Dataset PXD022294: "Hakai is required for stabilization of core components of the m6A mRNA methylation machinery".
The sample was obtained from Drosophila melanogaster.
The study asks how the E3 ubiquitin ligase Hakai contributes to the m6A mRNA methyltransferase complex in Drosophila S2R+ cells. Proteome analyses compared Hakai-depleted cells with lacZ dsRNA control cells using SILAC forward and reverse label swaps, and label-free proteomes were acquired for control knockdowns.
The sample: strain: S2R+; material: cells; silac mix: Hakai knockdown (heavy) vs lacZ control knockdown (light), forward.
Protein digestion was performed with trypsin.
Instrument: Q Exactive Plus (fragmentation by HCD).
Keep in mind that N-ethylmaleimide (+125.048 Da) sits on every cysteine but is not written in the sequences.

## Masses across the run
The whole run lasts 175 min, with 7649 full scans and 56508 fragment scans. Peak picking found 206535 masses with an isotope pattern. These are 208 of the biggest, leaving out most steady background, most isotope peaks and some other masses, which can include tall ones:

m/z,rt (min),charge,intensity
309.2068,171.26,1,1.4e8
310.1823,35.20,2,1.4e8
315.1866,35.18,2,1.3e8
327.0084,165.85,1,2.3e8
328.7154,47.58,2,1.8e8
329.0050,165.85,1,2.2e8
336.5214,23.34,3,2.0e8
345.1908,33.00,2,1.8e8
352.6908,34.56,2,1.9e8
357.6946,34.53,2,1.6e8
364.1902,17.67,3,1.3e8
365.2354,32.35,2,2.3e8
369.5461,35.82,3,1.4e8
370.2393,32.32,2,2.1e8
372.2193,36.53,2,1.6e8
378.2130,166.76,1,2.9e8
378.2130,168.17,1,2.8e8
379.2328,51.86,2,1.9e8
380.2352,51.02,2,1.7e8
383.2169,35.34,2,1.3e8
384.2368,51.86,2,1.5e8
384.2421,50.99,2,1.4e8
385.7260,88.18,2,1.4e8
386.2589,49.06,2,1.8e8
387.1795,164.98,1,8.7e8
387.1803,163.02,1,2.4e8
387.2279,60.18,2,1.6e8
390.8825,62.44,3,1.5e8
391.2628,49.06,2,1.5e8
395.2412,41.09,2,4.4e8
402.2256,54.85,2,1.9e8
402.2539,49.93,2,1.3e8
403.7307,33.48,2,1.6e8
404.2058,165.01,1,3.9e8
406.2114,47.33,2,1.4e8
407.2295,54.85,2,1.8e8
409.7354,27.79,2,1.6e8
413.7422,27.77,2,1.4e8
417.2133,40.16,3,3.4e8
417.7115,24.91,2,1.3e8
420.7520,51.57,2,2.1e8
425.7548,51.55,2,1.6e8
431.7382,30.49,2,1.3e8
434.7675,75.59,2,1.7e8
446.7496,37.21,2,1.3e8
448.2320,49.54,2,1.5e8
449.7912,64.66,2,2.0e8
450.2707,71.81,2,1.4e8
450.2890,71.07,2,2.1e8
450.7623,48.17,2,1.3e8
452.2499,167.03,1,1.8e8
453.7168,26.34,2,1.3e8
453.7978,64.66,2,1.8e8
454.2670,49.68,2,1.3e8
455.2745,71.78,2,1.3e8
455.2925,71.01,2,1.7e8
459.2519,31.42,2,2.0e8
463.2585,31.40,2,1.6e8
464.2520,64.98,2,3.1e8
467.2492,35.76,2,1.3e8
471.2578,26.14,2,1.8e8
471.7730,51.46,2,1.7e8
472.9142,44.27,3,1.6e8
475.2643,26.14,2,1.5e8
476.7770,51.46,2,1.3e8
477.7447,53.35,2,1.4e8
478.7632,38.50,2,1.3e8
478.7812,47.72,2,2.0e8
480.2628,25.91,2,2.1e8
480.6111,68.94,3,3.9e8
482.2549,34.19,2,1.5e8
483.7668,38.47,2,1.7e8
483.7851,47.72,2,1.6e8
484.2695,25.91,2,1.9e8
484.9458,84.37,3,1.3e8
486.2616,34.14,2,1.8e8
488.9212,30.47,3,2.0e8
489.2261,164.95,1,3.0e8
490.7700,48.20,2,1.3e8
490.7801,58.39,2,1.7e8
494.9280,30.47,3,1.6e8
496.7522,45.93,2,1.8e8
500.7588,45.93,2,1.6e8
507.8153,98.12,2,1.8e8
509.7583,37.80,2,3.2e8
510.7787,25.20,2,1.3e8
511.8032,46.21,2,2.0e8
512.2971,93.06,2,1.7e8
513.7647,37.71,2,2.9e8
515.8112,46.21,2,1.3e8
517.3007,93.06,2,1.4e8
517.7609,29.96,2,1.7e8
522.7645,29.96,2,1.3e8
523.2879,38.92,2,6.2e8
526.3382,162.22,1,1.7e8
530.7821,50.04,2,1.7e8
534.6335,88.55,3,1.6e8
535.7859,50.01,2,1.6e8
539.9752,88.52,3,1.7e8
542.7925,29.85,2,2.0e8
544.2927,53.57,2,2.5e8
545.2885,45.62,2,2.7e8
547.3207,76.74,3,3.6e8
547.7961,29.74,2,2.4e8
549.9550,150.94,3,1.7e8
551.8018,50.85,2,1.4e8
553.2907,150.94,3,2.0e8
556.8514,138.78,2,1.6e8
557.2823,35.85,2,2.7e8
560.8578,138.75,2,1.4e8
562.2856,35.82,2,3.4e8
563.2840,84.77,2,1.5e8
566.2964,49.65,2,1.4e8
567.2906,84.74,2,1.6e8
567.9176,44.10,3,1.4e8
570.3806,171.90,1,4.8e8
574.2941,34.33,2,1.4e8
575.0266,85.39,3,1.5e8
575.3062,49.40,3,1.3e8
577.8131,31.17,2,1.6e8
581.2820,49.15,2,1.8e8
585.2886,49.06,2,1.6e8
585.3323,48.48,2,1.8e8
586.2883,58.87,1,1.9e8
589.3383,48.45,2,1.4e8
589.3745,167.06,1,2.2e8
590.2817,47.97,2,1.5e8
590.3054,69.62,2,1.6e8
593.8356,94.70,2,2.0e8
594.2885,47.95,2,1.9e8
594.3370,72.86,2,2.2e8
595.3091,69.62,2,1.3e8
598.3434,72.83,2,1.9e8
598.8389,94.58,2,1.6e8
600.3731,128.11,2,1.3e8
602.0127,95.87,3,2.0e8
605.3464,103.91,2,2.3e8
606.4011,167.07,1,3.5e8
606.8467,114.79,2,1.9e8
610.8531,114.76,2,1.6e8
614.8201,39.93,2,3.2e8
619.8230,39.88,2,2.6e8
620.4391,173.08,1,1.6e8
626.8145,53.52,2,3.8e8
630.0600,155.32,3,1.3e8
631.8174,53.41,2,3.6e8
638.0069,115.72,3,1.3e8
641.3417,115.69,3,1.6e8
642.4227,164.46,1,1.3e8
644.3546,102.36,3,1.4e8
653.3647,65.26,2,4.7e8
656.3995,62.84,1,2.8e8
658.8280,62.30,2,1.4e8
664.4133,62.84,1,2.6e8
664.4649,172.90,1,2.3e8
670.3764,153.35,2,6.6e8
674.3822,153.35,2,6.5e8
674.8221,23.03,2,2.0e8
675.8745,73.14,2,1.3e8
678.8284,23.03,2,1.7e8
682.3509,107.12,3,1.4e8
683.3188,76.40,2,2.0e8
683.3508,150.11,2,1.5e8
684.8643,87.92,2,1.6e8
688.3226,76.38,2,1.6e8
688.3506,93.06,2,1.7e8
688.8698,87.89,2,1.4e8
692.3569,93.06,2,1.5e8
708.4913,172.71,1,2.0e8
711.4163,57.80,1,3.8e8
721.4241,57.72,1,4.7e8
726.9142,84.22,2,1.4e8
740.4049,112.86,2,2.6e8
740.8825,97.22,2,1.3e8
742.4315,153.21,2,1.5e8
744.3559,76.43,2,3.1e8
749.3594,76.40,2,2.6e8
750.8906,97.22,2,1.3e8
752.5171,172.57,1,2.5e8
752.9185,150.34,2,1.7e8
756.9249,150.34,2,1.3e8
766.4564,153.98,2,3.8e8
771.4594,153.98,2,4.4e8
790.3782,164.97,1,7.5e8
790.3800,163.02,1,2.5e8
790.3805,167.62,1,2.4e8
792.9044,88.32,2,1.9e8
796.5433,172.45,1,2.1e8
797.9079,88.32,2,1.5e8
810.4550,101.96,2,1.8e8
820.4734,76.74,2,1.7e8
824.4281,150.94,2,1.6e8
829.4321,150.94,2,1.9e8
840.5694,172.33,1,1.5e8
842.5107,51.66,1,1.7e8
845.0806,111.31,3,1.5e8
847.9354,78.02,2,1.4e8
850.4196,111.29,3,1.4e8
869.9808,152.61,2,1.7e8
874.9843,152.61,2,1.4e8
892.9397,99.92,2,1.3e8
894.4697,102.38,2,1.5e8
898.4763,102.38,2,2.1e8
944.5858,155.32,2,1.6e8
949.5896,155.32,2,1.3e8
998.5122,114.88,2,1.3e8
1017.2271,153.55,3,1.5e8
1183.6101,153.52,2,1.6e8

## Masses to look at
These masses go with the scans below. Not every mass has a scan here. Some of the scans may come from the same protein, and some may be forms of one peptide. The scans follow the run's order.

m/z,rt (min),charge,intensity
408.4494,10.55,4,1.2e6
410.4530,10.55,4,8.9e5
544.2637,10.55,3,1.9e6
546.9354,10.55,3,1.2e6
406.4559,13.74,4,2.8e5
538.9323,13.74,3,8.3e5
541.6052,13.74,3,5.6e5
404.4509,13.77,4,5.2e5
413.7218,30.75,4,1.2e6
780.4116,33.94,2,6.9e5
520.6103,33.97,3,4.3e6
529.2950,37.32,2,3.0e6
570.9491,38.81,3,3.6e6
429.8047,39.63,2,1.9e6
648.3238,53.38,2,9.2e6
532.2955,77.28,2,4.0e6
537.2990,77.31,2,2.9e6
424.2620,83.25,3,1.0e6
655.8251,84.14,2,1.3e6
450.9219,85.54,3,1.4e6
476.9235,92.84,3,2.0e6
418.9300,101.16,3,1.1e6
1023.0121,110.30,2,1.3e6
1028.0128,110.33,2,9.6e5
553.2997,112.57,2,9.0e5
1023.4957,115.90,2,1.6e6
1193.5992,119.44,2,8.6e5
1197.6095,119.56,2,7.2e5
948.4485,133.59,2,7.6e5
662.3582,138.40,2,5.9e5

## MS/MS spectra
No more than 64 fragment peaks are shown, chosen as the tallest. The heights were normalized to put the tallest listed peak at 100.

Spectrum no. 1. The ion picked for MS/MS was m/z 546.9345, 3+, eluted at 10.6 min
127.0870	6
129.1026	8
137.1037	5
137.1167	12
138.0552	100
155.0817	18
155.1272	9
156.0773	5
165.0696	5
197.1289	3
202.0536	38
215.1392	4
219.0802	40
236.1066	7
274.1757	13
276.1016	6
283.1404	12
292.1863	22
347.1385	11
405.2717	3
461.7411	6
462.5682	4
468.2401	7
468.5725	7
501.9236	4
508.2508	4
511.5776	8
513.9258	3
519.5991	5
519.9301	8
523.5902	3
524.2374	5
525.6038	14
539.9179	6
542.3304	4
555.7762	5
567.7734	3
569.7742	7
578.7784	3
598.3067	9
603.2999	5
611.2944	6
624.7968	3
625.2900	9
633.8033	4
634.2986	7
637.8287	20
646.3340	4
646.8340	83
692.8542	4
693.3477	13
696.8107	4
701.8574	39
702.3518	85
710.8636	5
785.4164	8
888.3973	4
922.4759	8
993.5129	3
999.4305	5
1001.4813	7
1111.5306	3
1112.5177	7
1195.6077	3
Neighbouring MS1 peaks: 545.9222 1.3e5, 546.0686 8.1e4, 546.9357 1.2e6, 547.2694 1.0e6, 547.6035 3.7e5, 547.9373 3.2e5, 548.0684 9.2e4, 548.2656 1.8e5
Fragment matches: y12-NH3++ at 702.3518, y11++ at 646.8340, b2 at 219.0802, y12-H2O++ at 701.8574, y2 at 292.1863, y11-H2O++ at 637.8287, b2-CH4SO at 155.0817, parent-CH4SO+++ at 525.6038, y2-H2O at 274.1757, b3-CH4SO at 283.1404, y1-H2O at 137.1167, b3 at 347.1385, y10++ at 598.3067, y1 at 155.1272, y6 at 785.4164, y7 at 922.4759, internal-M(ox)Q at 276.1016, y7++ at 461.7411, y12++ at 710.8636, internal-PTTAH at 508.2508, y4 at 542.3304, y3 at 405.2717, y8 at 993.5129, y10 at 1195.6077
Candidate: AM(ox)QPTTAHNEHIHK(+8)
Est. probability: 99%

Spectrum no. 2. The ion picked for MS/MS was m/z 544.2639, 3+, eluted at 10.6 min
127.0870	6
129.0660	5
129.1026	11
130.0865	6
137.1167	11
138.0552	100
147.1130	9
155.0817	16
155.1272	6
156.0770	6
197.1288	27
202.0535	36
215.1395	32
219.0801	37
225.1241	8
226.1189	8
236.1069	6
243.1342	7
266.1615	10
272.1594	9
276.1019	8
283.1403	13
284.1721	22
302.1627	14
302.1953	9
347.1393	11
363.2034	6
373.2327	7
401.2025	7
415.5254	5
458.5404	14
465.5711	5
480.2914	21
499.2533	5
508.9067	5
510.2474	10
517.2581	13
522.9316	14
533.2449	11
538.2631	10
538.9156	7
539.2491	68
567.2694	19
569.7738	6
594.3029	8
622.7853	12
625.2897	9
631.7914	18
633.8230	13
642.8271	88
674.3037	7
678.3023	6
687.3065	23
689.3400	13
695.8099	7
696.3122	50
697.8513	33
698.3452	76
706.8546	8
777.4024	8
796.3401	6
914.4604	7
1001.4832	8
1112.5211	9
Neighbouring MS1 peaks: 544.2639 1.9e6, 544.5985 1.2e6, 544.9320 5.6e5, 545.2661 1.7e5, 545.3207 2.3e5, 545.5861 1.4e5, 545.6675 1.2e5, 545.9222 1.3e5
Against scan 1, this peptide measures about 8.01 Da lighter. Shared peaks include that scan's b2 and b3. Moved by the same mass, divided by the ion's charge: scan 1's y1 to 147.1130, y2 to 284.1721, y6 to 777.4024, y7 to 914.4604, y10++ to 594.3029.
Fragment matches: y11++ at 642.8271, y12-NH3++ at 698.3452, b2 at 219.0801, y12-H2O++ at 697.8513, y2 at 284.1721, b2-CH4SO at 155.0817, parent-CH4SO+++ at 522.9316, y11-H2O++ at 633.8230, b3-CH4SO at 283.1403, y1-H2O at 129.1026, b3 at 347.1393, y2-H2O at 266.1615, parent-H2O+++ at 538.2631, y1 at 147.1130, y10++ at 594.3029, y12++ at 706.8546, y6 at 777.4024, b12++ at 674.3037, y7 at 914.4604, y1-NH3 at 130.0865
Candidate: AM(ox)QPTTAHNEHIHK
Est. probability: 99%

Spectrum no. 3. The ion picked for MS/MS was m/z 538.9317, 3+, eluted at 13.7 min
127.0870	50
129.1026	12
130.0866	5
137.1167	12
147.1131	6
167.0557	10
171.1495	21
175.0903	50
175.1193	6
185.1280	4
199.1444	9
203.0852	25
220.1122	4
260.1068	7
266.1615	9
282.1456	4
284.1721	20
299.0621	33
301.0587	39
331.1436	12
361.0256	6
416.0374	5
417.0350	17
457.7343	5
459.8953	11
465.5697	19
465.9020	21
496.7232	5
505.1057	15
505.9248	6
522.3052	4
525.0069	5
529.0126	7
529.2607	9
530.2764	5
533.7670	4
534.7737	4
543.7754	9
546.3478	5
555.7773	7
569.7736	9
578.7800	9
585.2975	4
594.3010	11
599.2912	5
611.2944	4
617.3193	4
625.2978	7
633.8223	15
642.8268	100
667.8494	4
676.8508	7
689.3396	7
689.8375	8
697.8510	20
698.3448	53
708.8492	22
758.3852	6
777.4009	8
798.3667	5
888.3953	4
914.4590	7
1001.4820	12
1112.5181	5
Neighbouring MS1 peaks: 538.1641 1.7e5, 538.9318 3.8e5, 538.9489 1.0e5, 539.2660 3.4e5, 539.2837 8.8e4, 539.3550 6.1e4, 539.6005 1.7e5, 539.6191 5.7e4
Against scan 2, this peptide measures about 16.00 Da lighter. The peaks in common include that scan's y1, y2, y6, y7, y10++ and y11++. Shifted by that mass: scan 2's b2 to 203.0852, b3 to 331.1436.
Fragment matches: y11++ at 642.8268, y12-NH3++ at 698.3448, a2 at 175.0903, b2 at 203.0852, y12-H2O++ at 697.8510, y2 at 284.1721, y11-H2O++ at 633.8223, y1-H2O at 129.1026, b3 at 331.1436, y10++ at 594.3010, y2-H2O at 266.1615, y9++ at 543.7754, y6 at 777.4009, internal-MQ at 260.1068, y7 at 914.4590, y1 at 147.1131, y7++ at 457.7343, y1-NH3 at 130.0866, y10-H2O++ at 585.2975, y9-H2O++ at 534.7737
Candidate: AMQPTTAHNEHIHK
Est. probability: 99%

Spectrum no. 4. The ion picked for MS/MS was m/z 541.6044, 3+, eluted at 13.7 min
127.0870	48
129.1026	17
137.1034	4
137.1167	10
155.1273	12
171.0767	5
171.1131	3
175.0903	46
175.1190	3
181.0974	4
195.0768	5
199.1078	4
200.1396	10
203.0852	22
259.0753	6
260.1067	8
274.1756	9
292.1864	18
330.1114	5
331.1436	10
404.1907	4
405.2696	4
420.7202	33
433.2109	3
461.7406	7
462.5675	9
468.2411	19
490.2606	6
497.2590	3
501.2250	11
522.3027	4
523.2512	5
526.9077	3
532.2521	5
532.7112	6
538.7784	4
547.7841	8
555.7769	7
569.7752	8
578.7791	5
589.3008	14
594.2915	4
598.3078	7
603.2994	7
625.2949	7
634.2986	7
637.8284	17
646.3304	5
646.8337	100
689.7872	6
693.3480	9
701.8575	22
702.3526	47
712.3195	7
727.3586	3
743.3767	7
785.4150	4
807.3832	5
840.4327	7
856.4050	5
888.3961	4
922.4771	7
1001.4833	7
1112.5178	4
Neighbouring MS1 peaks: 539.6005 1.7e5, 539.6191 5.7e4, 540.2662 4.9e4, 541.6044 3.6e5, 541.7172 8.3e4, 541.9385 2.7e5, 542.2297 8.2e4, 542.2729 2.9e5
Against scan 3, this peptide measures about 8.02 Da heavier. The peaks in common include scan 3's b2 and b3. Moved by the same mass, divided by the ion's charge: scan 3's y1 to 155.1273, y2 to 292.1864, y6 to 785.4150, y7 to 922.4771, y7++ to 461.7406.
Fragment matches: y11++ at 646.8337, y12-NH3++ at 702.3526, a2 at 175.0903, y12-H2O++ at 701.8575, b2 at 203.0852, y2 at 292.1864, y11-H2O++ at 637.8284, y10-H2O++ at 589.3008, y1 at 155.1273, b3 at 331.1436, y1-H2O at 137.1167, y2-H2O at 274.1756, y9++ at 547.7841, internal-MQ at 260.1067, y10++ at 598.3078, y7++ at 461.7406, y7 at 922.4771, y9-H2O++ at 538.7784, internal-PT-H2O at 181.0974, y6 at 785.4150, y3 at 405.2696, internal-PT at 199.1078, internal-PT-CO at 171.1131, y8++ at 497.2590
Candidate: AMQPTTAHNEHIHK(+8)
Est. probability: 99%

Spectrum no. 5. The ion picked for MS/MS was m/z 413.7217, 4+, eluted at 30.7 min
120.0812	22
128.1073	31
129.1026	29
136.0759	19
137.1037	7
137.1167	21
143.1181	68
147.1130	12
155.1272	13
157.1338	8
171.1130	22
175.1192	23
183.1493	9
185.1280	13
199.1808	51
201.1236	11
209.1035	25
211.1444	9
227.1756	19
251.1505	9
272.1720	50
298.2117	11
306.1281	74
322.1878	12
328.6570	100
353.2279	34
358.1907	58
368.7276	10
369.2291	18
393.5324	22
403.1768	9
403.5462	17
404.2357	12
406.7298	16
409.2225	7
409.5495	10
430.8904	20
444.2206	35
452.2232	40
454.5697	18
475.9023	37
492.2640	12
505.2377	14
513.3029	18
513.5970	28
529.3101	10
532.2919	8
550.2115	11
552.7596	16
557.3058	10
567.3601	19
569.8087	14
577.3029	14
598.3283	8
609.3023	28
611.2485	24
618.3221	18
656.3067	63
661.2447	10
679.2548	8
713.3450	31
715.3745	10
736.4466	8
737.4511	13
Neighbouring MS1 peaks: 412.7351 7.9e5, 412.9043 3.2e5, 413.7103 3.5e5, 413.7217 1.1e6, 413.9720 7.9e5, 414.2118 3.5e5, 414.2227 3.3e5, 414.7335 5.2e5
Fragment matches: a2 at 199.1808, y2 at 272.1720, y11+++ at 452.2232, y12+++ at 475.9023, y12++ at 713.3450, y13+++ at 513.5970, y10++ at 609.3023, y1 at 175.1192, b2 at 227.1756, y9++ at 552.7596, y10-CH4SO++ at 577.3029, internal-IAH at 322.1878, b3 at 298.2117, y4 at 529.3101, parent-H2O++++ at 409.2225
Candidate: LIAHINEM(ox)GQKEPR
Est. probability: 99%

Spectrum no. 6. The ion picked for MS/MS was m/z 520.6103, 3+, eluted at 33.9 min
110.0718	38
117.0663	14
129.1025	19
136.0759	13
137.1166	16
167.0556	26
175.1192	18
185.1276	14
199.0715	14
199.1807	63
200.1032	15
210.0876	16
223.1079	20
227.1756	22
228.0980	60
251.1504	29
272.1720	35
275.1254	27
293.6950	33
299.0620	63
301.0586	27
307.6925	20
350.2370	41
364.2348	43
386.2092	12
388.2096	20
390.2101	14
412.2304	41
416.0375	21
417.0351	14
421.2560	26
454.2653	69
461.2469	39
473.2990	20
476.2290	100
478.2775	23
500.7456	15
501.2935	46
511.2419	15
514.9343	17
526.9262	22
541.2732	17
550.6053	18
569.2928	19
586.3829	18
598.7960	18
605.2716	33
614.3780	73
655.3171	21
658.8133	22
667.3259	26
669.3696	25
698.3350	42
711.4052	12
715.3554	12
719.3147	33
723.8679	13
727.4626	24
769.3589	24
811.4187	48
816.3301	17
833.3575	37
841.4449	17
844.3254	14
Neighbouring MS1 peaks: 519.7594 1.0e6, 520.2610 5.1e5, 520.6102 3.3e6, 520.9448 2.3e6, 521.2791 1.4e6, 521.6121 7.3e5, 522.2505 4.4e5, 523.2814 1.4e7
Fragment matches: y4 at 476.2290, b5 at 614.3780, a2 at 199.1807, b4 at 501.2935, b3 at 364.2348, y4-CH4SO at 412.2304, H immonium at 110.0718, y7 at 833.3575, y2 at 272.1720, y5 at 605.2716, y6 at 719.3147, b4++ at 251.1504, internal-HH at 275.1254, y11++ at 667.3259, b7++ at 421.2560, y7-CH4SO at 769.3589, b6 at 727.4626, b8++ at 478.2775, y11-NH3++ at 658.8133, b2 at 227.1756, y6-CH4SO at 655.3171, a4 at 473.2990, b5++ at 307.6925, internal-LHH at 388.2096, a5 at 586.3829, y1 at 175.1192, y10++ at 598.7960, y5-CH4SO at 541.2732, y7-NH3 at 816.3301, parent-NH3+++ at 514.9343, y12++ at 723.8679, y12-NH3++ at 715.3554
Candidate: ILHHLINNEGM(ox)PR
Est. probability: 99%

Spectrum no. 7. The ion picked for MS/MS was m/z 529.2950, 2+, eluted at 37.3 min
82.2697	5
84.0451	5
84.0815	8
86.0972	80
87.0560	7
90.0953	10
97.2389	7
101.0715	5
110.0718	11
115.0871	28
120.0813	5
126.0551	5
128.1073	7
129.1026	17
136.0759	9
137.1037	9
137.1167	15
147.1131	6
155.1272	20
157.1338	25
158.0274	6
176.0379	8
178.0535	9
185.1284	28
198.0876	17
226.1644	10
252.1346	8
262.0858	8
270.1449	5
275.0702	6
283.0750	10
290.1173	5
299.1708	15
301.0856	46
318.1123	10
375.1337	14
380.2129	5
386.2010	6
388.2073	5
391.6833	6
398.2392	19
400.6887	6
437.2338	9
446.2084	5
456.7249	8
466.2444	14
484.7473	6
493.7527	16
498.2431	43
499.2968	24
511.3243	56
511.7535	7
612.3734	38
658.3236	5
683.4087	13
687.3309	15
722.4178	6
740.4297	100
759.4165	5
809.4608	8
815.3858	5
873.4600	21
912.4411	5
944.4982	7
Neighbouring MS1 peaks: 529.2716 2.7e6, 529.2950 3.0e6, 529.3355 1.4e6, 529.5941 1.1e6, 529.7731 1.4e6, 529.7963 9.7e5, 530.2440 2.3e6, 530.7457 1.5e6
Fragment matches: L/I immonium at 86.0972, b2 at 185.1284, a2 at 157.1338, y5 at 499.2968, y8 at 873.4600, y1 at 155.1272, b3 at 299.1708, y1-H2O at 137.1167, y8++ at 437.2338, y8-CH4SO at 809.4608, N immonium at 87.0560, y9 at 944.4982, y7 at 759.4165, y7++ at 380.2129, b4 at 446.2084
Candidate: LANM(ox)IGTSVK(+8)
Est. probability: 99%

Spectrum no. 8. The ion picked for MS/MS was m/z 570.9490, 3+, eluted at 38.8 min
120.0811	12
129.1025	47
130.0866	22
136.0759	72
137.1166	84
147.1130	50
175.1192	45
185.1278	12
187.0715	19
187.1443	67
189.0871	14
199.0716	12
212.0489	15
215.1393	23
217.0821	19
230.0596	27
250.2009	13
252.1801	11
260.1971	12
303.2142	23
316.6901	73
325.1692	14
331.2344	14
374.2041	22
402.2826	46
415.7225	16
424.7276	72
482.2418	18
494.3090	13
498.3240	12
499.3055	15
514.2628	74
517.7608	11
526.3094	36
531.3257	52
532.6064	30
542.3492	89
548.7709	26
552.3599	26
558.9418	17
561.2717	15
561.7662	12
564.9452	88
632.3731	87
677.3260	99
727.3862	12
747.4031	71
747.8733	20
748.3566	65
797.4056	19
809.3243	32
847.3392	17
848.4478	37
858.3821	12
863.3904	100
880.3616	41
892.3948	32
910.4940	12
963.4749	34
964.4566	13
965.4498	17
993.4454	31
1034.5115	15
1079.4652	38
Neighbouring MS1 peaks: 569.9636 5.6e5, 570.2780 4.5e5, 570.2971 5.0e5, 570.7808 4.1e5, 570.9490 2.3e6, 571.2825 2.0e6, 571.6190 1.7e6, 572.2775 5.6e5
Fragment matches: b7 at 863.3904, b5 at 677.3260, parent-H2O+++ at 564.9452, y5 at 632.3731, b4 at 514.2628, y5++ at 316.6901, y7++ at 424.7276, Y immonium at 136.0759, y6 at 747.4031, b6 at 748.3566, y4 at 531.3257, y3 at 402.2826, y1 at 175.1192, b9 at 1079.4652, y7 at 848.4478, y8 at 963.4749, y13+++ at 532.6064, y2 at 303.2142, y6++ at 374.2041, internal-DT at 217.0821, internal-AD at 187.0715, y8++ at 482.2418, y7-H2O++ at 415.7225, y9 at 1034.5115, internal-DT-CO at 189.0871, internal-DT-H2O at 199.0716, y9++ at 517.7608
Candidate: DRELYADTDTEVKR
Est. probability: 99%

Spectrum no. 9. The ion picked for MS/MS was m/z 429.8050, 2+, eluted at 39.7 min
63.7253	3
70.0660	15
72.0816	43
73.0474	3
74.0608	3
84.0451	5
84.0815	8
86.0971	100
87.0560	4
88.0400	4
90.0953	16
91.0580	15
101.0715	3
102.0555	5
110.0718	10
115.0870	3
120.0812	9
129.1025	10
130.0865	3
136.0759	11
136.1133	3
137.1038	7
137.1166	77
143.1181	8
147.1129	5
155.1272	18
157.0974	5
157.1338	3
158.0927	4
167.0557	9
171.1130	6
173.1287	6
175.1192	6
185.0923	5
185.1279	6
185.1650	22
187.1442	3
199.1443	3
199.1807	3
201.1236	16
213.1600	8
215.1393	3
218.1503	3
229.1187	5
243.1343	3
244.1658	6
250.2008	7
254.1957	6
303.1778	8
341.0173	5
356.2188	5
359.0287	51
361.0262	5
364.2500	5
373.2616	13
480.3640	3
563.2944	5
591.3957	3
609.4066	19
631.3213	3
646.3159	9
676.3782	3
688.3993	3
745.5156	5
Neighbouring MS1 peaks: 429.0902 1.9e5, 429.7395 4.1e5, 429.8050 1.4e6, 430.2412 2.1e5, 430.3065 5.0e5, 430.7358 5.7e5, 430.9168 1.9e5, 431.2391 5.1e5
Fragment matches: L/I immonium at 86.0971, y1-H2O at 137.1166, V immonium at 72.0816, y5 at 609.4066, y1 at 155.1272, y6++ at 373.2616, b2 at 250.2008, y2 at 254.1957, y6 at 745.5156, E immonium at 102.0555, E-H2O immonium at 84.0451, internal-ELL at 356.2188, y5-H2O at 591.3957, y4 at 480.3640
Candidate: LK(+8)ELLVK(+8)
Est. probability: 70%

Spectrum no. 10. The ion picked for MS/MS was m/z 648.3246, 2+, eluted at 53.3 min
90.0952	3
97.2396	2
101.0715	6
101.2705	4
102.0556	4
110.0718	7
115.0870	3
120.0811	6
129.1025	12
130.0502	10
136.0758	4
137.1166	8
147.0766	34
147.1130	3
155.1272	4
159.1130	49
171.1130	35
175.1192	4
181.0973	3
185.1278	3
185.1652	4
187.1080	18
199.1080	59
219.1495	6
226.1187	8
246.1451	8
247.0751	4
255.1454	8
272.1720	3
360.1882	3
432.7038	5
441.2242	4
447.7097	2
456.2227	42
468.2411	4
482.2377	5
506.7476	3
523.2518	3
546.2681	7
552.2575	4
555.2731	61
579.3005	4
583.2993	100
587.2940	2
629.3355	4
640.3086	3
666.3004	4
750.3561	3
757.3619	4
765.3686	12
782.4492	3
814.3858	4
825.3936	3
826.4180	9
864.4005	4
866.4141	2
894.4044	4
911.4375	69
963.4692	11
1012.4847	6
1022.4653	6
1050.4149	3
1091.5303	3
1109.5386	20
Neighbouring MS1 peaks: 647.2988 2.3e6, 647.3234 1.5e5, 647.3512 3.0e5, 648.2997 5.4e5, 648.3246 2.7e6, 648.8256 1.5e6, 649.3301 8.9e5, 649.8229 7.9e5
Fragment matches: y8 at 911.4375, y10++ at 555.2731, internal-PT at 199.1080, a2 at 159.1130, y8++ at 456.2227, internal-PT-CO at 171.1130, y1 at 147.0766, y10 at 1109.5386, b2 at 187.1080, y1-NH3 at 130.0502, y2 at 246.1451, y10-H2O++ at 546.2681, H immonium at 110.0718, y9 at 1012.4847, Q immonium at 101.0715, y8-NH3 at 894.4044, internal-PGPHY at 552.2575, internal-PGPHYN at 666.3004, Y immonium at 136.0758, y7 at 814.3858, y6 at 757.3619, y4 at 523.2518, y10-H2O at 1091.5303, y9++ at 506.7476, y3 at 360.1882, internal-PT-H2O at 181.0973, internal-PTPGPH at 587.2940, y8-NH3++ at 447.7097
Candidate: SVPTPGPHYNVQ
Est. probability: 99%

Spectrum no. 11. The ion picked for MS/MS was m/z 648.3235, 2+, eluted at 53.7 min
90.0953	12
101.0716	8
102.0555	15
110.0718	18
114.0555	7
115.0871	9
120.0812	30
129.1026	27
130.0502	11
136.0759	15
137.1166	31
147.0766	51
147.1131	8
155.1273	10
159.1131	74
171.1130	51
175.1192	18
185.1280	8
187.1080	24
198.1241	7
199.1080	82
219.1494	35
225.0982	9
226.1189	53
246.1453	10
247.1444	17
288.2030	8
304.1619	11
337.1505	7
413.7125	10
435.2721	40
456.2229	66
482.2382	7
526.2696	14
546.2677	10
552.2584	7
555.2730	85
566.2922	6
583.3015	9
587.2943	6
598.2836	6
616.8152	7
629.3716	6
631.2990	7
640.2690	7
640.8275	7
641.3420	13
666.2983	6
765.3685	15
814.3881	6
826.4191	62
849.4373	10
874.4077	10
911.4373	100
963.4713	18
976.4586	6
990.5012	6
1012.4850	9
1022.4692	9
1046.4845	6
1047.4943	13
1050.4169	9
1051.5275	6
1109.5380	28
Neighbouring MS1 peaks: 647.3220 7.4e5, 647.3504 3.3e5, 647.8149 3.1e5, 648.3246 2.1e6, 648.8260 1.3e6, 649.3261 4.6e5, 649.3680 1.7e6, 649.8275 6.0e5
Same precursor as scan 10 and at about the same time. Recurring here: that scan's y1, y2, y7, y8, y8++, y9, y10 and y10++.
Fragment matches: y8 at 911.4373, y10++ at 555.2730, a2 at 159.1131, y8++ at 456.2229, y1 at 147.0766, y10 at 1109.5380, b2 at 187.1080, H immonium at 110.0718, Y immonium at 136.0759, y1-NH3 at 130.0502, y2 at 246.1453, y10-H2O++ at 546.2677, y9 at 1012.4850, Q immonium at 101.0716, internal-PGPHY at 552.2584, internal-PTPGPH at 587.2943, internal-PGPHYN at 666.2983, y7 at 814.3881
Candidate: SVPTPGPHYNVQ
Est. probability: 99%

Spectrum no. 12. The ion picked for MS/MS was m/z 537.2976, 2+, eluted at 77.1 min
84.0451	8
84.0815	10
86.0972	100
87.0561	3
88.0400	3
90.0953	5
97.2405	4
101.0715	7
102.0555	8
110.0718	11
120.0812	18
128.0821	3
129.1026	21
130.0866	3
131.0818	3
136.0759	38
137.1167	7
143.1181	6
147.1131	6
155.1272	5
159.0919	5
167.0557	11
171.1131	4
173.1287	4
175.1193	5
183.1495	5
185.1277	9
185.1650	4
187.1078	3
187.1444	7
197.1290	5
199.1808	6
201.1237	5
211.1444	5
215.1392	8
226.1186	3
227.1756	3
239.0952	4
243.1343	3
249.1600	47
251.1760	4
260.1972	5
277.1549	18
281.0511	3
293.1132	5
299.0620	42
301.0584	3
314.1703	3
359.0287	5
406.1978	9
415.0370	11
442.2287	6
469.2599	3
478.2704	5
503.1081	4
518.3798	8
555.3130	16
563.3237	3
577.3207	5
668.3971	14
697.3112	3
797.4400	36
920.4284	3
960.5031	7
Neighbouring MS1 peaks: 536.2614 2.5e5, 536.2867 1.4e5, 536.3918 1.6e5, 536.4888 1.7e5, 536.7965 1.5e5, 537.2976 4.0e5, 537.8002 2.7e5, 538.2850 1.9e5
Fragment matches: L/I immonium at 86.0972, a2 at 249.1600, Y immonium at 136.0759, y6 at 797.4400, b2 at 277.1549, y4 at 555.3130, y5 at 668.3971, y1 at 185.1277, b3 at 406.1978, internal-EI-CO at 215.1392, E immonium at 102.0555, E-H2O immonium at 84.0451, Q immonium at 101.0715, y7 at 960.5031, internal-IL-CO at 199.1808, y3 at 442.2287, internal-YE at 293.1132, internal-IL at 227.1756, y2 at 314.1703, internal-EI at 243.1343
Candidate: LYEILQER(+10)
Est. probability: 99%

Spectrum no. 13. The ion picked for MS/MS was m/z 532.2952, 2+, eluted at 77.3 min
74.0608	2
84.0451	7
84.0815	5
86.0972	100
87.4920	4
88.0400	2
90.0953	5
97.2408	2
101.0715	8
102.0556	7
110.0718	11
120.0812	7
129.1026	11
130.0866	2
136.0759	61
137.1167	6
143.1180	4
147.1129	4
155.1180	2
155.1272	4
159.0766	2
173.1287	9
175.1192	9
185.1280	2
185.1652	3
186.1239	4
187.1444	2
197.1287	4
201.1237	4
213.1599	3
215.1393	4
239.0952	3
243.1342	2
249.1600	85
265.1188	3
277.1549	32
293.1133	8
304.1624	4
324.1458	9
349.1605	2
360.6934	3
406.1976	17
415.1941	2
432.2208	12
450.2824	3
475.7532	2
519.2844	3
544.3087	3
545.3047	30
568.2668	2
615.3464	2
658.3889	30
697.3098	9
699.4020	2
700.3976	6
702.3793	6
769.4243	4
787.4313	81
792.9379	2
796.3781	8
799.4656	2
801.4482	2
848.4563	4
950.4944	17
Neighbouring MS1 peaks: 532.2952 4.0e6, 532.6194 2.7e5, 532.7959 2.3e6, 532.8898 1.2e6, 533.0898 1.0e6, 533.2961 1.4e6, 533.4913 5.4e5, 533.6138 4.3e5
Compared with scan 12, the neutral mass is about 10.00 Da lighter. The peaks in common include that scan's b2 and b3. Shifted by that mass: scan 12's y1 to 175.1192, y2 to 304.1624, y3 to 432.2208, y4 to 545.3047, y5 to 658.3889.
Fragment matches: L/I immonium at 86.0972, a2 at 249.1600, y6 at 787.4313, Y immonium at 136.0759, b2 at 277.1549, y5 at 658.3889, y4 at 545.3047, b3 at 406.1976, y7 at 950.4944, y3 at 432.2208, y1 at 175.1192, internal-YE at 293.1133, Q immonium at 101.0715, E-H2O immonium at 84.0451, E immonium at 102.0556, y2 at 304.1624, internal-EI-CO at 215.1393, y6-H2O at 769.4243, internal-YE-CO at 265.1188, b4 at 519.2844, y3-NH3 at 415.1941, y7++ at 475.7532, internal-EI at 243.1342
Candidate: LYEILQER
Est. probability: 99%
Probably co-isolated: HWPFEVVSADGKPK (3+, m/z 532.95): y1 at 147.1129, b2 at 324.1458, y5 at 544.3087, b4 at 568.2668, y6 at 615.3464, b5 at 697.3098, y7 at 702.3793, b6 at 796.3781, y8 at 801.4482

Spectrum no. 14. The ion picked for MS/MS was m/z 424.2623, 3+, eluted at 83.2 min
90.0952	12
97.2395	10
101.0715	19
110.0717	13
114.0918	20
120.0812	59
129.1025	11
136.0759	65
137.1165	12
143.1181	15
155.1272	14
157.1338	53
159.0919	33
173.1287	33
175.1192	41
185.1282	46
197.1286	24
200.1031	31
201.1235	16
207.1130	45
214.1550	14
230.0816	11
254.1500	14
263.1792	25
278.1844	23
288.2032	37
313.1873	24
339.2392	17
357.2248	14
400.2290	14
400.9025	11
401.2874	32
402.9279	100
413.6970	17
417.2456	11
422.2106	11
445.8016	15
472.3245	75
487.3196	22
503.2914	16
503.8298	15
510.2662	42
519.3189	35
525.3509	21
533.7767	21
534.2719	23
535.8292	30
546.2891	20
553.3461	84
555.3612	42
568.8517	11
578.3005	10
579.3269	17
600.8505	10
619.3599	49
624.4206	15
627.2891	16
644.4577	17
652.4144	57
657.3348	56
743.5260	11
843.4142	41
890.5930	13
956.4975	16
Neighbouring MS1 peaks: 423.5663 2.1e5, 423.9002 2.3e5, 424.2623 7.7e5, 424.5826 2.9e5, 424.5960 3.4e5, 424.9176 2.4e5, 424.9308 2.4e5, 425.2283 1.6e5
Fragment matches: parent-CH4SO+++ at 402.9279, b5 at 553.3461, y4 at 472.3245, b6 at 652.4144, y5 at 619.3599, y5-CH4SO at 555.3612, y1 at 175.1192, y2 at 288.2032, a2 at 173.1287, y3 at 401.2874, y9++ at 535.8292, a5 at 525.3509, b2 at 201.1235, y9-CH4SO++ at 503.8298, a6 at 624.4206, b3 at 357.2248, b7++ at 400.2290
Candidate: SLRPVVM(ox)AILR
Est. probability: 99%

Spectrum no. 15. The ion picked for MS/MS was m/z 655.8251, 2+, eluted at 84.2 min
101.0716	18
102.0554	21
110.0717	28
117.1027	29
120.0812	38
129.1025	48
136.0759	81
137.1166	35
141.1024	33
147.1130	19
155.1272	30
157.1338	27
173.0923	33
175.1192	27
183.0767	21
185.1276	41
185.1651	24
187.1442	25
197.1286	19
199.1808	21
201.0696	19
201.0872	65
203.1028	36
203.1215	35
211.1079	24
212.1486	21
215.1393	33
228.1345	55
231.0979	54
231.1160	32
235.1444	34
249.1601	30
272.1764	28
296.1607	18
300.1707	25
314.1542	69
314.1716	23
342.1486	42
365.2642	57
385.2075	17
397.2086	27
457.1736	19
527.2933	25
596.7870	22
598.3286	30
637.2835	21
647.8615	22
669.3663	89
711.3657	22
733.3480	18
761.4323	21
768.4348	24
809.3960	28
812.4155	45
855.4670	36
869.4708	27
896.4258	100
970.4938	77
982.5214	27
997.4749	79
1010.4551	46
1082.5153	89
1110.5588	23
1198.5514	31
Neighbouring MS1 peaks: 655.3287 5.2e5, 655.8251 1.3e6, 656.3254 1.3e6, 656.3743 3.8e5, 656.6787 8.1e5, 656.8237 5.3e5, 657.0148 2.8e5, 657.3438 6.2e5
Fragment matches: y7 at 896.4258, y8 at 997.4749, b2 at 201.0872, y3 at 365.2642, y1-H2O at 137.1166, a2 at 173.0923, y1 at 155.1272, y6 at 809.3960, b4-H2O at 397.2086, b3 at 314.1716, y9 at 1110.5588, a1 at 102.0554, b2-H2O at 183.0767, b3-H2O at 296.1607
Candidate: EALTSCTDPLK(+8)
Est. probability: 99%

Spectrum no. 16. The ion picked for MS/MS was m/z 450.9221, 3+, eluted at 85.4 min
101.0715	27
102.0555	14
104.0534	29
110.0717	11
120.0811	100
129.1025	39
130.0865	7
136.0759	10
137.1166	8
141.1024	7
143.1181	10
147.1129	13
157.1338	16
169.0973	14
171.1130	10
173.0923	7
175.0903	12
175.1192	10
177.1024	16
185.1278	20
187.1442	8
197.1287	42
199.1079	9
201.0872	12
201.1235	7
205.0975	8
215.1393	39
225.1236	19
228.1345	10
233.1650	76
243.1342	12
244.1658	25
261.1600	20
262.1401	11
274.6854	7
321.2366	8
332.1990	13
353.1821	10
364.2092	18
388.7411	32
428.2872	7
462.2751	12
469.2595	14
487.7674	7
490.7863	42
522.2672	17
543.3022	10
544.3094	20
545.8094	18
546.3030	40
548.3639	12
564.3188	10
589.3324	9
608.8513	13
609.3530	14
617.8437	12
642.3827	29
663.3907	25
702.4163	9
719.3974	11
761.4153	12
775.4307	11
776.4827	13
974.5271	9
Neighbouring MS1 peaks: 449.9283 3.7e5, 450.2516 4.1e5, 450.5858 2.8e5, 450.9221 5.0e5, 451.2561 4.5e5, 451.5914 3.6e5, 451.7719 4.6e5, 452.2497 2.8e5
Fragment matches: F immonium at 120.0811, y8++ at 490.7863, y9-NH3++ at 546.3030, a2 at 215.1393, y6++ at 388.7411, Q immonium at 101.0715, y5 at 663.3907, y1 at 185.1278, b2-H2O at 225.1236, y9-H2O++ at 545.8094, a1 at 102.0555, y5++ at 332.1990, y6 at 776.4827, y4 at 548.3639, y7++ at 462.2751, b2 at 243.1342, b3-H2O at 353.1821, y2 at 321.2366, y4++ at 274.6854
Candidate: ELQGFLDNIK(+8)R(+10)
Est. probability: 99%

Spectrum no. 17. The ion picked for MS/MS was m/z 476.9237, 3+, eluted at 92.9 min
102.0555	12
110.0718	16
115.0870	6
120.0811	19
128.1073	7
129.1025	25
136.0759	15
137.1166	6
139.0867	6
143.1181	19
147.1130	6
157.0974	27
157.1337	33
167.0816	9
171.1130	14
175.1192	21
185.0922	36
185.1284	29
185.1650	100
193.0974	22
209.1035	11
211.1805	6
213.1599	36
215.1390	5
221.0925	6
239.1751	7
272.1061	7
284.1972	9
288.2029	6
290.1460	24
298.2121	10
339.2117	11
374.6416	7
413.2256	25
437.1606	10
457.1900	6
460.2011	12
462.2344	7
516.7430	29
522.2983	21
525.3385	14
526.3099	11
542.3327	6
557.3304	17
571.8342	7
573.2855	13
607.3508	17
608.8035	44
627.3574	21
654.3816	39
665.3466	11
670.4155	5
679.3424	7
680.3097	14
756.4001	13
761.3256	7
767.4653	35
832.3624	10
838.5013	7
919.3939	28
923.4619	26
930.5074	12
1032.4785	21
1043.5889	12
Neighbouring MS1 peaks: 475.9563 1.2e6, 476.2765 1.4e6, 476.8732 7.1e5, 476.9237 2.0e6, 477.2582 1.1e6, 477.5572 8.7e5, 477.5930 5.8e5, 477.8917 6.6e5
Fragment matches: a2 at 185.1650, y10++ at 608.8035, b2 at 213.1599, y8++ at 516.7430, y7 at 919.3939, y2 at 290.1460, y1 at 175.1192, y8 at 1032.4785, y9++ at 573.2855, y7++ at 460.2011, y11++ at 665.3466, internal-LAI at 298.2121, y6 at 832.3624, b3 at 284.1972, y5 at 761.3256
Candidate: VLAILSACKDDR
Est. probability: 99%

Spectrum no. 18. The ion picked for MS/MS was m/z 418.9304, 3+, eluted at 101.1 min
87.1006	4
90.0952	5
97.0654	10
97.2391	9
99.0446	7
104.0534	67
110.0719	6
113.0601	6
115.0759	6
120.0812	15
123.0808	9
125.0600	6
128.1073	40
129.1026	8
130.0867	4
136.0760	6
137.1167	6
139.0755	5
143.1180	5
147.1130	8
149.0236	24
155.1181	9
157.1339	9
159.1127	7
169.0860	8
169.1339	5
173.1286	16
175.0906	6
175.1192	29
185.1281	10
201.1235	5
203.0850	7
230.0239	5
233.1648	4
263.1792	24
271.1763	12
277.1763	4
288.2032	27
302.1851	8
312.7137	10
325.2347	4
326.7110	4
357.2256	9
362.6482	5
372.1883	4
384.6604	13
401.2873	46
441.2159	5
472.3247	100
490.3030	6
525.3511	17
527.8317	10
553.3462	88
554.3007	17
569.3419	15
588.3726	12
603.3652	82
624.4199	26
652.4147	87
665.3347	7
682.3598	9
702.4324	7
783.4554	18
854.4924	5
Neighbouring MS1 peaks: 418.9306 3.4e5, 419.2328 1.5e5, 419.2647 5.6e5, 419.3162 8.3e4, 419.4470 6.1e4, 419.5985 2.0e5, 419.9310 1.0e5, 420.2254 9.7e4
Relative to scan 14, this peptide measures about 16.00 Da lighter. Recurring here: scan 14's b2, b3, b5, b6, y1, y2, y3 and y4. Shifted by that mass, divided by the ion's charge: scan 14's y5 to 603.3652, y9++ to 527.8317.
Fragment matches: y4 at 472.3247, b5 at 553.3462, b6 at 652.4147, y5 at 603.3652, M immonium at 104.0534, y3 at 401.2873, y1 at 175.1192, y2 at 288.2032, a6 at 624.4199, b7 at 783.4554, a5 at 525.3511, a2 at 173.1286, y2-NH3 at 271.1763, y9++ at 527.8317, internal-AI at 185.1281, internal-AI-CO at 157.1339, b3 at 357.2256, y5++ at 302.1851, internal-MA at 203.0850, y6 at 702.4324, internal-MA-CO at 175.0906, b2 at 201.1235, b8 at 854.4924, b5++ at 277.1763, b6++ at 326.7110
Candidate: SLRPVVMAILR
Est. probability: 99%

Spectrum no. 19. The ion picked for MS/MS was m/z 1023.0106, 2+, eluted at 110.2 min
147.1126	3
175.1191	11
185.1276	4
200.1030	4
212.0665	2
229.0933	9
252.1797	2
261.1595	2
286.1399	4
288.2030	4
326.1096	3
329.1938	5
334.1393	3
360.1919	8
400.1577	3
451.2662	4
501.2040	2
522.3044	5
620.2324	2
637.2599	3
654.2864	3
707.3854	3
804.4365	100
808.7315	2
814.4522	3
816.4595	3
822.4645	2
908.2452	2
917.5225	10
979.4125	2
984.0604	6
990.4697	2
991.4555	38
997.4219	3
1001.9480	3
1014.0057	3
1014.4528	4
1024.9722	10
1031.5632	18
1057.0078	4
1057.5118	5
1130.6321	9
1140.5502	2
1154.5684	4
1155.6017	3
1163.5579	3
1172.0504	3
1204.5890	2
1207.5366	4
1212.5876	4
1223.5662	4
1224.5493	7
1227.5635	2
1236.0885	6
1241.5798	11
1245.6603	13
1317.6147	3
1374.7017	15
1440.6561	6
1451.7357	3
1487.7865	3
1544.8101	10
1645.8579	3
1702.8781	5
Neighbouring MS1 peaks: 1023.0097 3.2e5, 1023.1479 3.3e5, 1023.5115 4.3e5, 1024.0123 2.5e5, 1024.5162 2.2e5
Fragment matches: y7 at 804.4365, y9 at 1031.5632, y12 at 1374.7017, y11 at 1245.6603, y1 at 175.1191, b12 at 1241.5798, y8 at 917.5225, y14 at 1544.8101, y10 at 1130.6321, b2 at 229.0933, b12-NH3 at 1224.5493, y16 at 1702.8781, y4 at 522.3044, b10 at 1014.4528, internal-QA at 200.1030, y3 at 451.2662, y2 at 288.2030, b12-H2O at 1223.5662, b7-NH3 at 654.2864, y15 at 1645.8579, y13 at 1487.7865, parent-H2O++ at 1014.0057, b10-NH3 at 997.4219, b3-NH3 at 326.1096, b4 at 400.1577, y6 at 707.3854, b2-NH3 at 212.0665, b5 at 501.2040
Candidate: NNNGTGLEDVNIPGQAYLR
Est. probability: 99%

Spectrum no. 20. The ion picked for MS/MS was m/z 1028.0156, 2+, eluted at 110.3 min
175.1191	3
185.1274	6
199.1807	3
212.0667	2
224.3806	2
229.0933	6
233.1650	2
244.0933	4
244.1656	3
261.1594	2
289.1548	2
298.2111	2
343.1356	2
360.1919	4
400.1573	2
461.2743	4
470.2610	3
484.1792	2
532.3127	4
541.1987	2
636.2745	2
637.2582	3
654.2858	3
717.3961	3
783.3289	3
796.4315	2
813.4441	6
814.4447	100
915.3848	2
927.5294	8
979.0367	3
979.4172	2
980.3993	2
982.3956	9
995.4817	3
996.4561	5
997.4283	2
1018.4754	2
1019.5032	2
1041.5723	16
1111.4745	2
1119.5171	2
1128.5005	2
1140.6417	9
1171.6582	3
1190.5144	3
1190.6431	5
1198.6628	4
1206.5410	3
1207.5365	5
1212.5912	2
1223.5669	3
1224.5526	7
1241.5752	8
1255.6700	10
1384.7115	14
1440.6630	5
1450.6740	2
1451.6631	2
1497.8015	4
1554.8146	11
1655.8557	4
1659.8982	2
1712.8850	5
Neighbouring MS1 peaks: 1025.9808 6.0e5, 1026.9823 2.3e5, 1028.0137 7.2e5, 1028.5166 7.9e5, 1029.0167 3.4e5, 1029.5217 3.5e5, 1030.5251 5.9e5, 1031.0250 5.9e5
Against scan 19, this peptide measures about 10.01 Da heavier. Shared peaks include that scan's b2, b4 and b12. Moved by the same mass: that scan's y1 to 185.1274, y2 to 298.2111, y3 to 461.2743, y4 to 532.3127, y6 to 717.3961.
Fragment matches: y7 at 814.4447, y9 at 1041.5723, y12 at 1384.7115, y14 at 1554.8146, y11 at 1255.6700, y10 at 1140.6417, y8 at 927.5294, b12 at 1241.5752, b12-NH3 at 1224.5526, y1 at 185.1274, b2 at 229.0933, y16 at 1712.8850, y15 at 1655.8557, y3 at 461.2743, y13 at 1497.8015, y4 at 532.3127, y6 at 717.3961, b12-H2O at 1223.5669, b7-NH3 at 654.2858, b8-NH3 at 783.3289, parent-NH3++ at 1019.5032, b9 at 915.3848, b3 at 343.1356, y2 at 298.2111, b11 at 1128.5005, b10-NH3 at 997.4283, b6-NH3 at 541.1987, b11-NH3 at 1111.4745, b5-NH3 at 484.1792, b2-NH3 at 212.0667, b4 at 400.1573
Candidate: NNNGTGLEDVNIPGQAYLR(+10)
Est. probability: 99%

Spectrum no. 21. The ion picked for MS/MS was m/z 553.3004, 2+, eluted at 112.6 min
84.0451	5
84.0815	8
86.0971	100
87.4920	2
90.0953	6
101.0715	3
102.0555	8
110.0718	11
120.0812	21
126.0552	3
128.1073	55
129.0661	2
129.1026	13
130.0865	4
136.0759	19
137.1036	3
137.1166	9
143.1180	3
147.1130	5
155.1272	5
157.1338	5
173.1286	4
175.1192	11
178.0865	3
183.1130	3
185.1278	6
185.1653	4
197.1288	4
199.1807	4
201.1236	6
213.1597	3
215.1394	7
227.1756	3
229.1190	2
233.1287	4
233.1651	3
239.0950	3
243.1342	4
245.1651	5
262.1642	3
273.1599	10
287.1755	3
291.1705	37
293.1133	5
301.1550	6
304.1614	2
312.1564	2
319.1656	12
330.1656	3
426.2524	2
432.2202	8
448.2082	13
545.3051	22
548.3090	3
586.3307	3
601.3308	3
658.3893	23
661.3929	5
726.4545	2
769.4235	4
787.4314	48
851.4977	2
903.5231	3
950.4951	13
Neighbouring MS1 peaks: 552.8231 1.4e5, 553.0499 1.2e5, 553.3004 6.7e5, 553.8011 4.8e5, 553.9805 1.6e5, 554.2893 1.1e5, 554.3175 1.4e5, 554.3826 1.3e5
Relative to scan 13, the neutral mass is about 42.01 Da heavier. Shared peaks include that scan's y1, y2, y3, y4, y5, y6 and y7. Shifted by that mass: that scan's b2 to 319.1656, b3 to 448.2082.
Fragment matches: L/I immonium at 86.0971, a1 at 128.1073, y6 at 787.4314, a2 at 291.1705, y5 at 658.3893, y4 at 545.3051, Y immonium at 136.0759, y7 at 950.4951, b3 at 448.2082, b2 at 319.1656, y1 at 175.1192, y3 at 432.2202, E immonium at 102.0555, internal-EI-CO at 215.1394, b2-H2O at 301.1550, E-H2O immonium at 84.0451, internal-YE at 293.1133, internal-IL-CO at 199.1807, y6-H2O at 769.4235, internal-EI at 243.1342, internal-IL at 227.1756, Q immonium at 101.0715, y2 at 304.1614
Candidate: (ac)-LYEILQER
Est. probability: 85%

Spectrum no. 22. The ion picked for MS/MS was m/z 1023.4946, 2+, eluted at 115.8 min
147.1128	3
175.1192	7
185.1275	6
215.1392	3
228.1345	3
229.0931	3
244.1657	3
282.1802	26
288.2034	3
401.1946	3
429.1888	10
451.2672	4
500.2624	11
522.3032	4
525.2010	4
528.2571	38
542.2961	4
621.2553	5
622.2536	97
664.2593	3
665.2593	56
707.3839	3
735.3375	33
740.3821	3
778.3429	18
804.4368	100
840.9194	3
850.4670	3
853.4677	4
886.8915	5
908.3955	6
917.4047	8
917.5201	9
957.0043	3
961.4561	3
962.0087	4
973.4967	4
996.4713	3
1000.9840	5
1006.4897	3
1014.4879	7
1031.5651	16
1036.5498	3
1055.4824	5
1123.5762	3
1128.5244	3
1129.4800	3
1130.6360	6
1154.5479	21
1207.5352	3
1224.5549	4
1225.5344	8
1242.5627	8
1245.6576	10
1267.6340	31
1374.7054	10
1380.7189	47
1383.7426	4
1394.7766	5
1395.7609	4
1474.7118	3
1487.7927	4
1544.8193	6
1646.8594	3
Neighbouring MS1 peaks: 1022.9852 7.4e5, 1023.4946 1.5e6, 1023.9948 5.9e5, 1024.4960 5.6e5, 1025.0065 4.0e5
Against scan 19, the neutral mass is about 0.97 Da heavier. Recurring here: scan 19's y7, y8, y9, y10, y11, y12, y13 and y14. Moved by the same mass: that scan's b12 to 1242.5627.
Fragment matches: y7 at 804.4368, y9 at 1031.5651, y11 at 1245.6576, y12 at 1374.7054, y8 at 917.5201, b12 at 1242.5627, b12-NH3 at 1225.5344, parent-H2O++ at 1014.4879, y1 at 175.1192, y10 at 1130.6360, y14 at 1544.8193, y4 at 522.3032, y3 at 451.2672, b12-H2O at 1224.5549, y13 at 1487.7927, y6 at 707.3839, b11 at 1129.4800, y2 at 288.2034, b2 at 229.0931
Candidate: NNN(deam)GTGLEDVNIPGQAYLR
Est. probability: 80%

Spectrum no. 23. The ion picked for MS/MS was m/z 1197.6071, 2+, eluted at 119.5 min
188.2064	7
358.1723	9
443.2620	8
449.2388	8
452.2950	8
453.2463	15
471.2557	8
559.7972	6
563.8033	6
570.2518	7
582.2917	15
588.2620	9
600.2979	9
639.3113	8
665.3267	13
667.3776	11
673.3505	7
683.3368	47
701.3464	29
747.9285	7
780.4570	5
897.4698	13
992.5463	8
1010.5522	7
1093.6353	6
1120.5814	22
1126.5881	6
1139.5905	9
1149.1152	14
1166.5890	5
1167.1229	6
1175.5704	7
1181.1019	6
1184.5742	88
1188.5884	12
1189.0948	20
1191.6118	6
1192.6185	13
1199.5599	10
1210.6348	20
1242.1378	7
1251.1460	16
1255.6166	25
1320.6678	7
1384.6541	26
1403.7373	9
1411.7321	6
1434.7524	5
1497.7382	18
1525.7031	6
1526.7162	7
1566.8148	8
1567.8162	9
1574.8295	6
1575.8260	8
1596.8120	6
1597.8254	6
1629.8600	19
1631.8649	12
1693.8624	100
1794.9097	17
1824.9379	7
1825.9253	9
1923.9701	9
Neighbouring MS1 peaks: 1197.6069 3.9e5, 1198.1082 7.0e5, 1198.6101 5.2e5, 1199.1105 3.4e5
Fragment matches: y15 at 1693.8624, y10 at 1184.5742, b8-H2O at 683.3368, b8 at 701.3464, y12 at 1384.6541, y11 at 1255.6166, y10-CH4SO at 1120.5814, parent-NH3++ at 1189.0948, b13 at 1210.6348, y15-CH4SO at 1629.8600, y13 at 1497.7382, y16 at 1794.9097, b6-H2O at 453.2463, b7-H2O at 582.2917, b13-H2O at 1192.6185, b10 at 897.4698, parent-H2O++ at 1188.5884, b7 at 600.2979, b12 at 1139.5905, y4 at 452.2950, a6 at 443.2620, b6 at 471.2557, b11-H2O at 992.5463, a8 at 673.3505, b11 at 1010.5522, y14 M+1 at 1597.8254, y11-CH4SO at 1191.6118, y14 at 1596.8120
Candidate: IGTGAAETPVIEAPPM(ox)EFDSPLK(+8)
Est. probability: 90%

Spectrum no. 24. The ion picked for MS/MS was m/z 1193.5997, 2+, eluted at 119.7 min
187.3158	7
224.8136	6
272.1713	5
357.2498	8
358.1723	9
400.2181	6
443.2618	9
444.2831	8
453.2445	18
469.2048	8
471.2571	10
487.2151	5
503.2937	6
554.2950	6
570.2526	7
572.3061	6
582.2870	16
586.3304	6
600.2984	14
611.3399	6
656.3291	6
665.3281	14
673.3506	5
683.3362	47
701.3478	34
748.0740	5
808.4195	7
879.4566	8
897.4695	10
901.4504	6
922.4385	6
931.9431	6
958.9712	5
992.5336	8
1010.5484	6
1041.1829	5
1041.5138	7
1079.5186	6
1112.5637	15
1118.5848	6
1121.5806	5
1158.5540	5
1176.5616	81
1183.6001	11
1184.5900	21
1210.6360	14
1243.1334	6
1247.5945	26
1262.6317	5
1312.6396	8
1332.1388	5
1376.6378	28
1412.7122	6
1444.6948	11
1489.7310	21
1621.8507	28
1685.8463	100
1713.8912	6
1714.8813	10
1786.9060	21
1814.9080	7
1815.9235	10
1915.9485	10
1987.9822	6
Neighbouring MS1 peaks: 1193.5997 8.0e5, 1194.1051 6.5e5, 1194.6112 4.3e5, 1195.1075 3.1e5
Relative to scan 23, this peptide measures about 8.01 Da lighter. Shared peaks include that scan's b6, b7, b8, b10, b11 and b13. Moved by the same mass: that scan's y4 to 444.2831, y10 to 1176.5616, y11 to 1247.5945, y12 to 1376.6378, y13 to 1489.7310.
Fragment matches: y15 at 1685.8463, y10 at 1176.5616, b8-H2O at 683.3362, b8 at 701.3478, y15-CH4SO at 1621.8507, y12 at 1376.6378, y11 at 1247.5945, y16 at 1786.9060, parent-H2O++ at 1184.5900, y13 at 1489.7310, b6-H2O at 453.2445, b7-H2O at 582.2870, y10-CH4SO at 1112.5637, b13 at 1210.6360, b7 at 600.2984, y11-CH4SO at 1183.6001, y17 at 1915.9485, b6 at 471.2571, b10 at 897.4695, a6 at 443.2618, b11-H2O at 992.5336, y4 at 444.2831, y3 at 357.2498, y12-CH4SO at 1312.6396, b10-H2O at 879.4566, b11 at 1010.5484, y9 at 1079.5186, b5 at 400.2181, a7 at 572.3061, b12-H2O at 1121.5806, a8 at 673.3506, y10-H2O at 1158.5540
Candidate: IGTGAAETPVIEAPPM(ox)EFDSPLK
Est. probability: 99%

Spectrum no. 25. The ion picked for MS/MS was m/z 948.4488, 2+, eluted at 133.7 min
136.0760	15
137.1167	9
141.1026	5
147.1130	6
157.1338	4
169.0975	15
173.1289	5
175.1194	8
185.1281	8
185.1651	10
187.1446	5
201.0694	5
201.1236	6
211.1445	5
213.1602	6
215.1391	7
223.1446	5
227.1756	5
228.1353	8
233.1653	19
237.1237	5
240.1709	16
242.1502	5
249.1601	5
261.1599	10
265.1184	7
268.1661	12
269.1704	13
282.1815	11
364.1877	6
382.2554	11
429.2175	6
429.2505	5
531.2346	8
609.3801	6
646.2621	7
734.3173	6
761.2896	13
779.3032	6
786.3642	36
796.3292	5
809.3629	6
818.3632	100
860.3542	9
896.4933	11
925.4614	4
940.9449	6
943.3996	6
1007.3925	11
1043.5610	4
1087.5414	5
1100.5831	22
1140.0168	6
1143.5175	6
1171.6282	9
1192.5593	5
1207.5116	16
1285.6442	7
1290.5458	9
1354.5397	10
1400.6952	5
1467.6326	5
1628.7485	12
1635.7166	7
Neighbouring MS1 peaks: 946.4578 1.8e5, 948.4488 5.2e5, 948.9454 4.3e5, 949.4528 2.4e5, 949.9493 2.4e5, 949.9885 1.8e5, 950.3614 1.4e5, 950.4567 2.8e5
Fragment matches: y13++ at 818.3632, y13-CH4SO++ at 786.3642, a2 at 233.1653, y9 at 1207.5116, y5 at 761.2896, internal-LPA at 282.1815, y7 at 1007.3925, b2 at 261.1599, y10 at 1354.5397, y10-CH4SO at 1290.5458, y6 at 860.3542, y3 at 531.2346, y1 at 175.1194, y13 at 1635.7166, y4 at 646.2621, y7-CH4SO at 943.3996, internal-PALM(ox) at 429.2175, y9-CH4SO at 1143.5175, y11++ at 734.3173, y13-H2O++ at 809.3629, y11 at 1467.6326, b4 at 429.2505
Candidate: FLPALM(ox)SLM(ox)VDDQCR
Est. probability: 90%

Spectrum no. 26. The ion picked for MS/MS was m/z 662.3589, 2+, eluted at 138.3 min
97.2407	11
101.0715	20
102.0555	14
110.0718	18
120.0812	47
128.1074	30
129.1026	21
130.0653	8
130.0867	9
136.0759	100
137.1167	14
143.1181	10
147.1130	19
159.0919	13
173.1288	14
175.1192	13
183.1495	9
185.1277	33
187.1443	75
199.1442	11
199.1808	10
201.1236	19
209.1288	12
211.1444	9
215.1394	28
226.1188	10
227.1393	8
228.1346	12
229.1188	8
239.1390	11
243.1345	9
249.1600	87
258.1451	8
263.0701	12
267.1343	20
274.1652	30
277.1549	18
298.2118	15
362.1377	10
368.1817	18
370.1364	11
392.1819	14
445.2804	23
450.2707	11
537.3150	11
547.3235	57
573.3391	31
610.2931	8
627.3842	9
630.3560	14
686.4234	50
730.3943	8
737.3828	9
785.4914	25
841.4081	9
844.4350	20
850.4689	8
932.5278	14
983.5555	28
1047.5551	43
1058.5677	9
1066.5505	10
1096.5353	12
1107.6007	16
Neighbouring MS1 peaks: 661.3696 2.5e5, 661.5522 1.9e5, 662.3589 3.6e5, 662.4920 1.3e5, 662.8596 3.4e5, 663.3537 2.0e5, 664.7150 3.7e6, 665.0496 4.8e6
Fragment matches: Y immonium at 136.0759, a2 at 249.1600, y5 at 686.4234, F immonium at 120.0812, y8 at 1047.5551, y1 at 185.1277, y4 at 573.3391, y8-CH4SO at 983.5555, y6 at 785.4914, y3 at 445.2804, Q immonium at 101.0715, b2 at 277.1549, y2 at 298.2118, b3 at 392.1819, parent-CH4SO++ at 630.3560, y7 at 932.5278, internal-DM(ox)V at 362.1377
Candidate: LYDM(ox)VLQFLR(+10)
Est. probability: 99%

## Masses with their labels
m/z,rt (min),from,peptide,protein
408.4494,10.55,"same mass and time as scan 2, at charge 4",AM(ox)QPTTAHNEHIHK,NELF-B
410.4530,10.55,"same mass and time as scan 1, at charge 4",AM(ox)QPTTAHNEHIHK(+8),NELF-B
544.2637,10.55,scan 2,AM(ox)QPTTAHNEHIHK,NELF-B
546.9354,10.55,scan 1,AM(ox)QPTTAHNEHIHK(+8),NELF-B
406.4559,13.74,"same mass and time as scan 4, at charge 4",AMQPTTAHNEHIHK(+8),NELF-B
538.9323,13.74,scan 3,AMQPTTAHNEHIHK,NELF-B
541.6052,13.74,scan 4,AMQPTTAHNEHIHK(+8),NELF-B
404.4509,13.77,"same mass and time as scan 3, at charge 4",AMQPTTAHNEHIHK,NELF-B
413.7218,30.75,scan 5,LIAHINEM(ox)GQKEPR,NELF-B
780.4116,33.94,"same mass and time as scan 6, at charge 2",ILHHLINNEGM(ox)PR,NELF-B
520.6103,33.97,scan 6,ILHHLINNEGM(ox)PR,NELF-B
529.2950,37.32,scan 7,LANM(ox)IGTSVK(+8),NELF-B
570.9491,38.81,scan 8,DRELYADTDTEVKR,NELF-B
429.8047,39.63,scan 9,LK(+8)ELLVK(+8) (uncertain),"NELF-B, if the peptide is right"
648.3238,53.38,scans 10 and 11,SVPTPGPHYNVQ,NELF-B
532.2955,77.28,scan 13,LYEILQER,NELF-B
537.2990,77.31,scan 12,LYEILQER(+10),NELF-B
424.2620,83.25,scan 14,SLRPVVM(ox)AILR,NELF-B
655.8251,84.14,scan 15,EALTSCTDPLK(+8),NELF-B
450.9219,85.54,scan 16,ELQGFLDNIK(+8)R(+10),NELF-B
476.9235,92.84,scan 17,VLAILSACKDDR,NELF-B
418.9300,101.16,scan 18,SLRPVVMAILR,NELF-B
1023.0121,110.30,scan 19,NNNGTGLEDVNIPGQAYLR,NELF-B
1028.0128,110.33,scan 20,NNNGTGLEDVNIPGQAYLR(+10),NELF-B
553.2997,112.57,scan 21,(ac)-LYEILQER,NELF-B
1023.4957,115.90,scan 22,NNN(deam)GTGLEDVNIPGQAYLR (uncertain),"NELF-B, if the peptide is right"
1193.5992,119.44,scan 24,IGTGAAETPVIEAPPM(ox)EFDSPLK,NELF-B
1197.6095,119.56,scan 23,IGTGAAETPVIEAPPM(ox)EFDSPLK(+8),NELF-B
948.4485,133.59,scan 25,FLPALM(ox)SLM(ox)VDDQCR,NELF-B
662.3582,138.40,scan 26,LYDM(ox)VLQFLR(+10),NELF-B

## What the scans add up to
- Scans 1, 2, 3, 4, 5, 6, 7, 8, 10, 11, 12, 13, 14, 15, 16, 17, 18, 19, 20, 21, 23, 24, 25 and 26: 15 peptides of Negative elongation factor B (NELF-B, Q9Y113). These scans cover residues 9-38, 83-96, 117-127, 143-156, 212-231, 290-300, 329-341, 381-395, 456-467 and 538-594 of its 594 residues. Scans 9 and 22 may belong here too.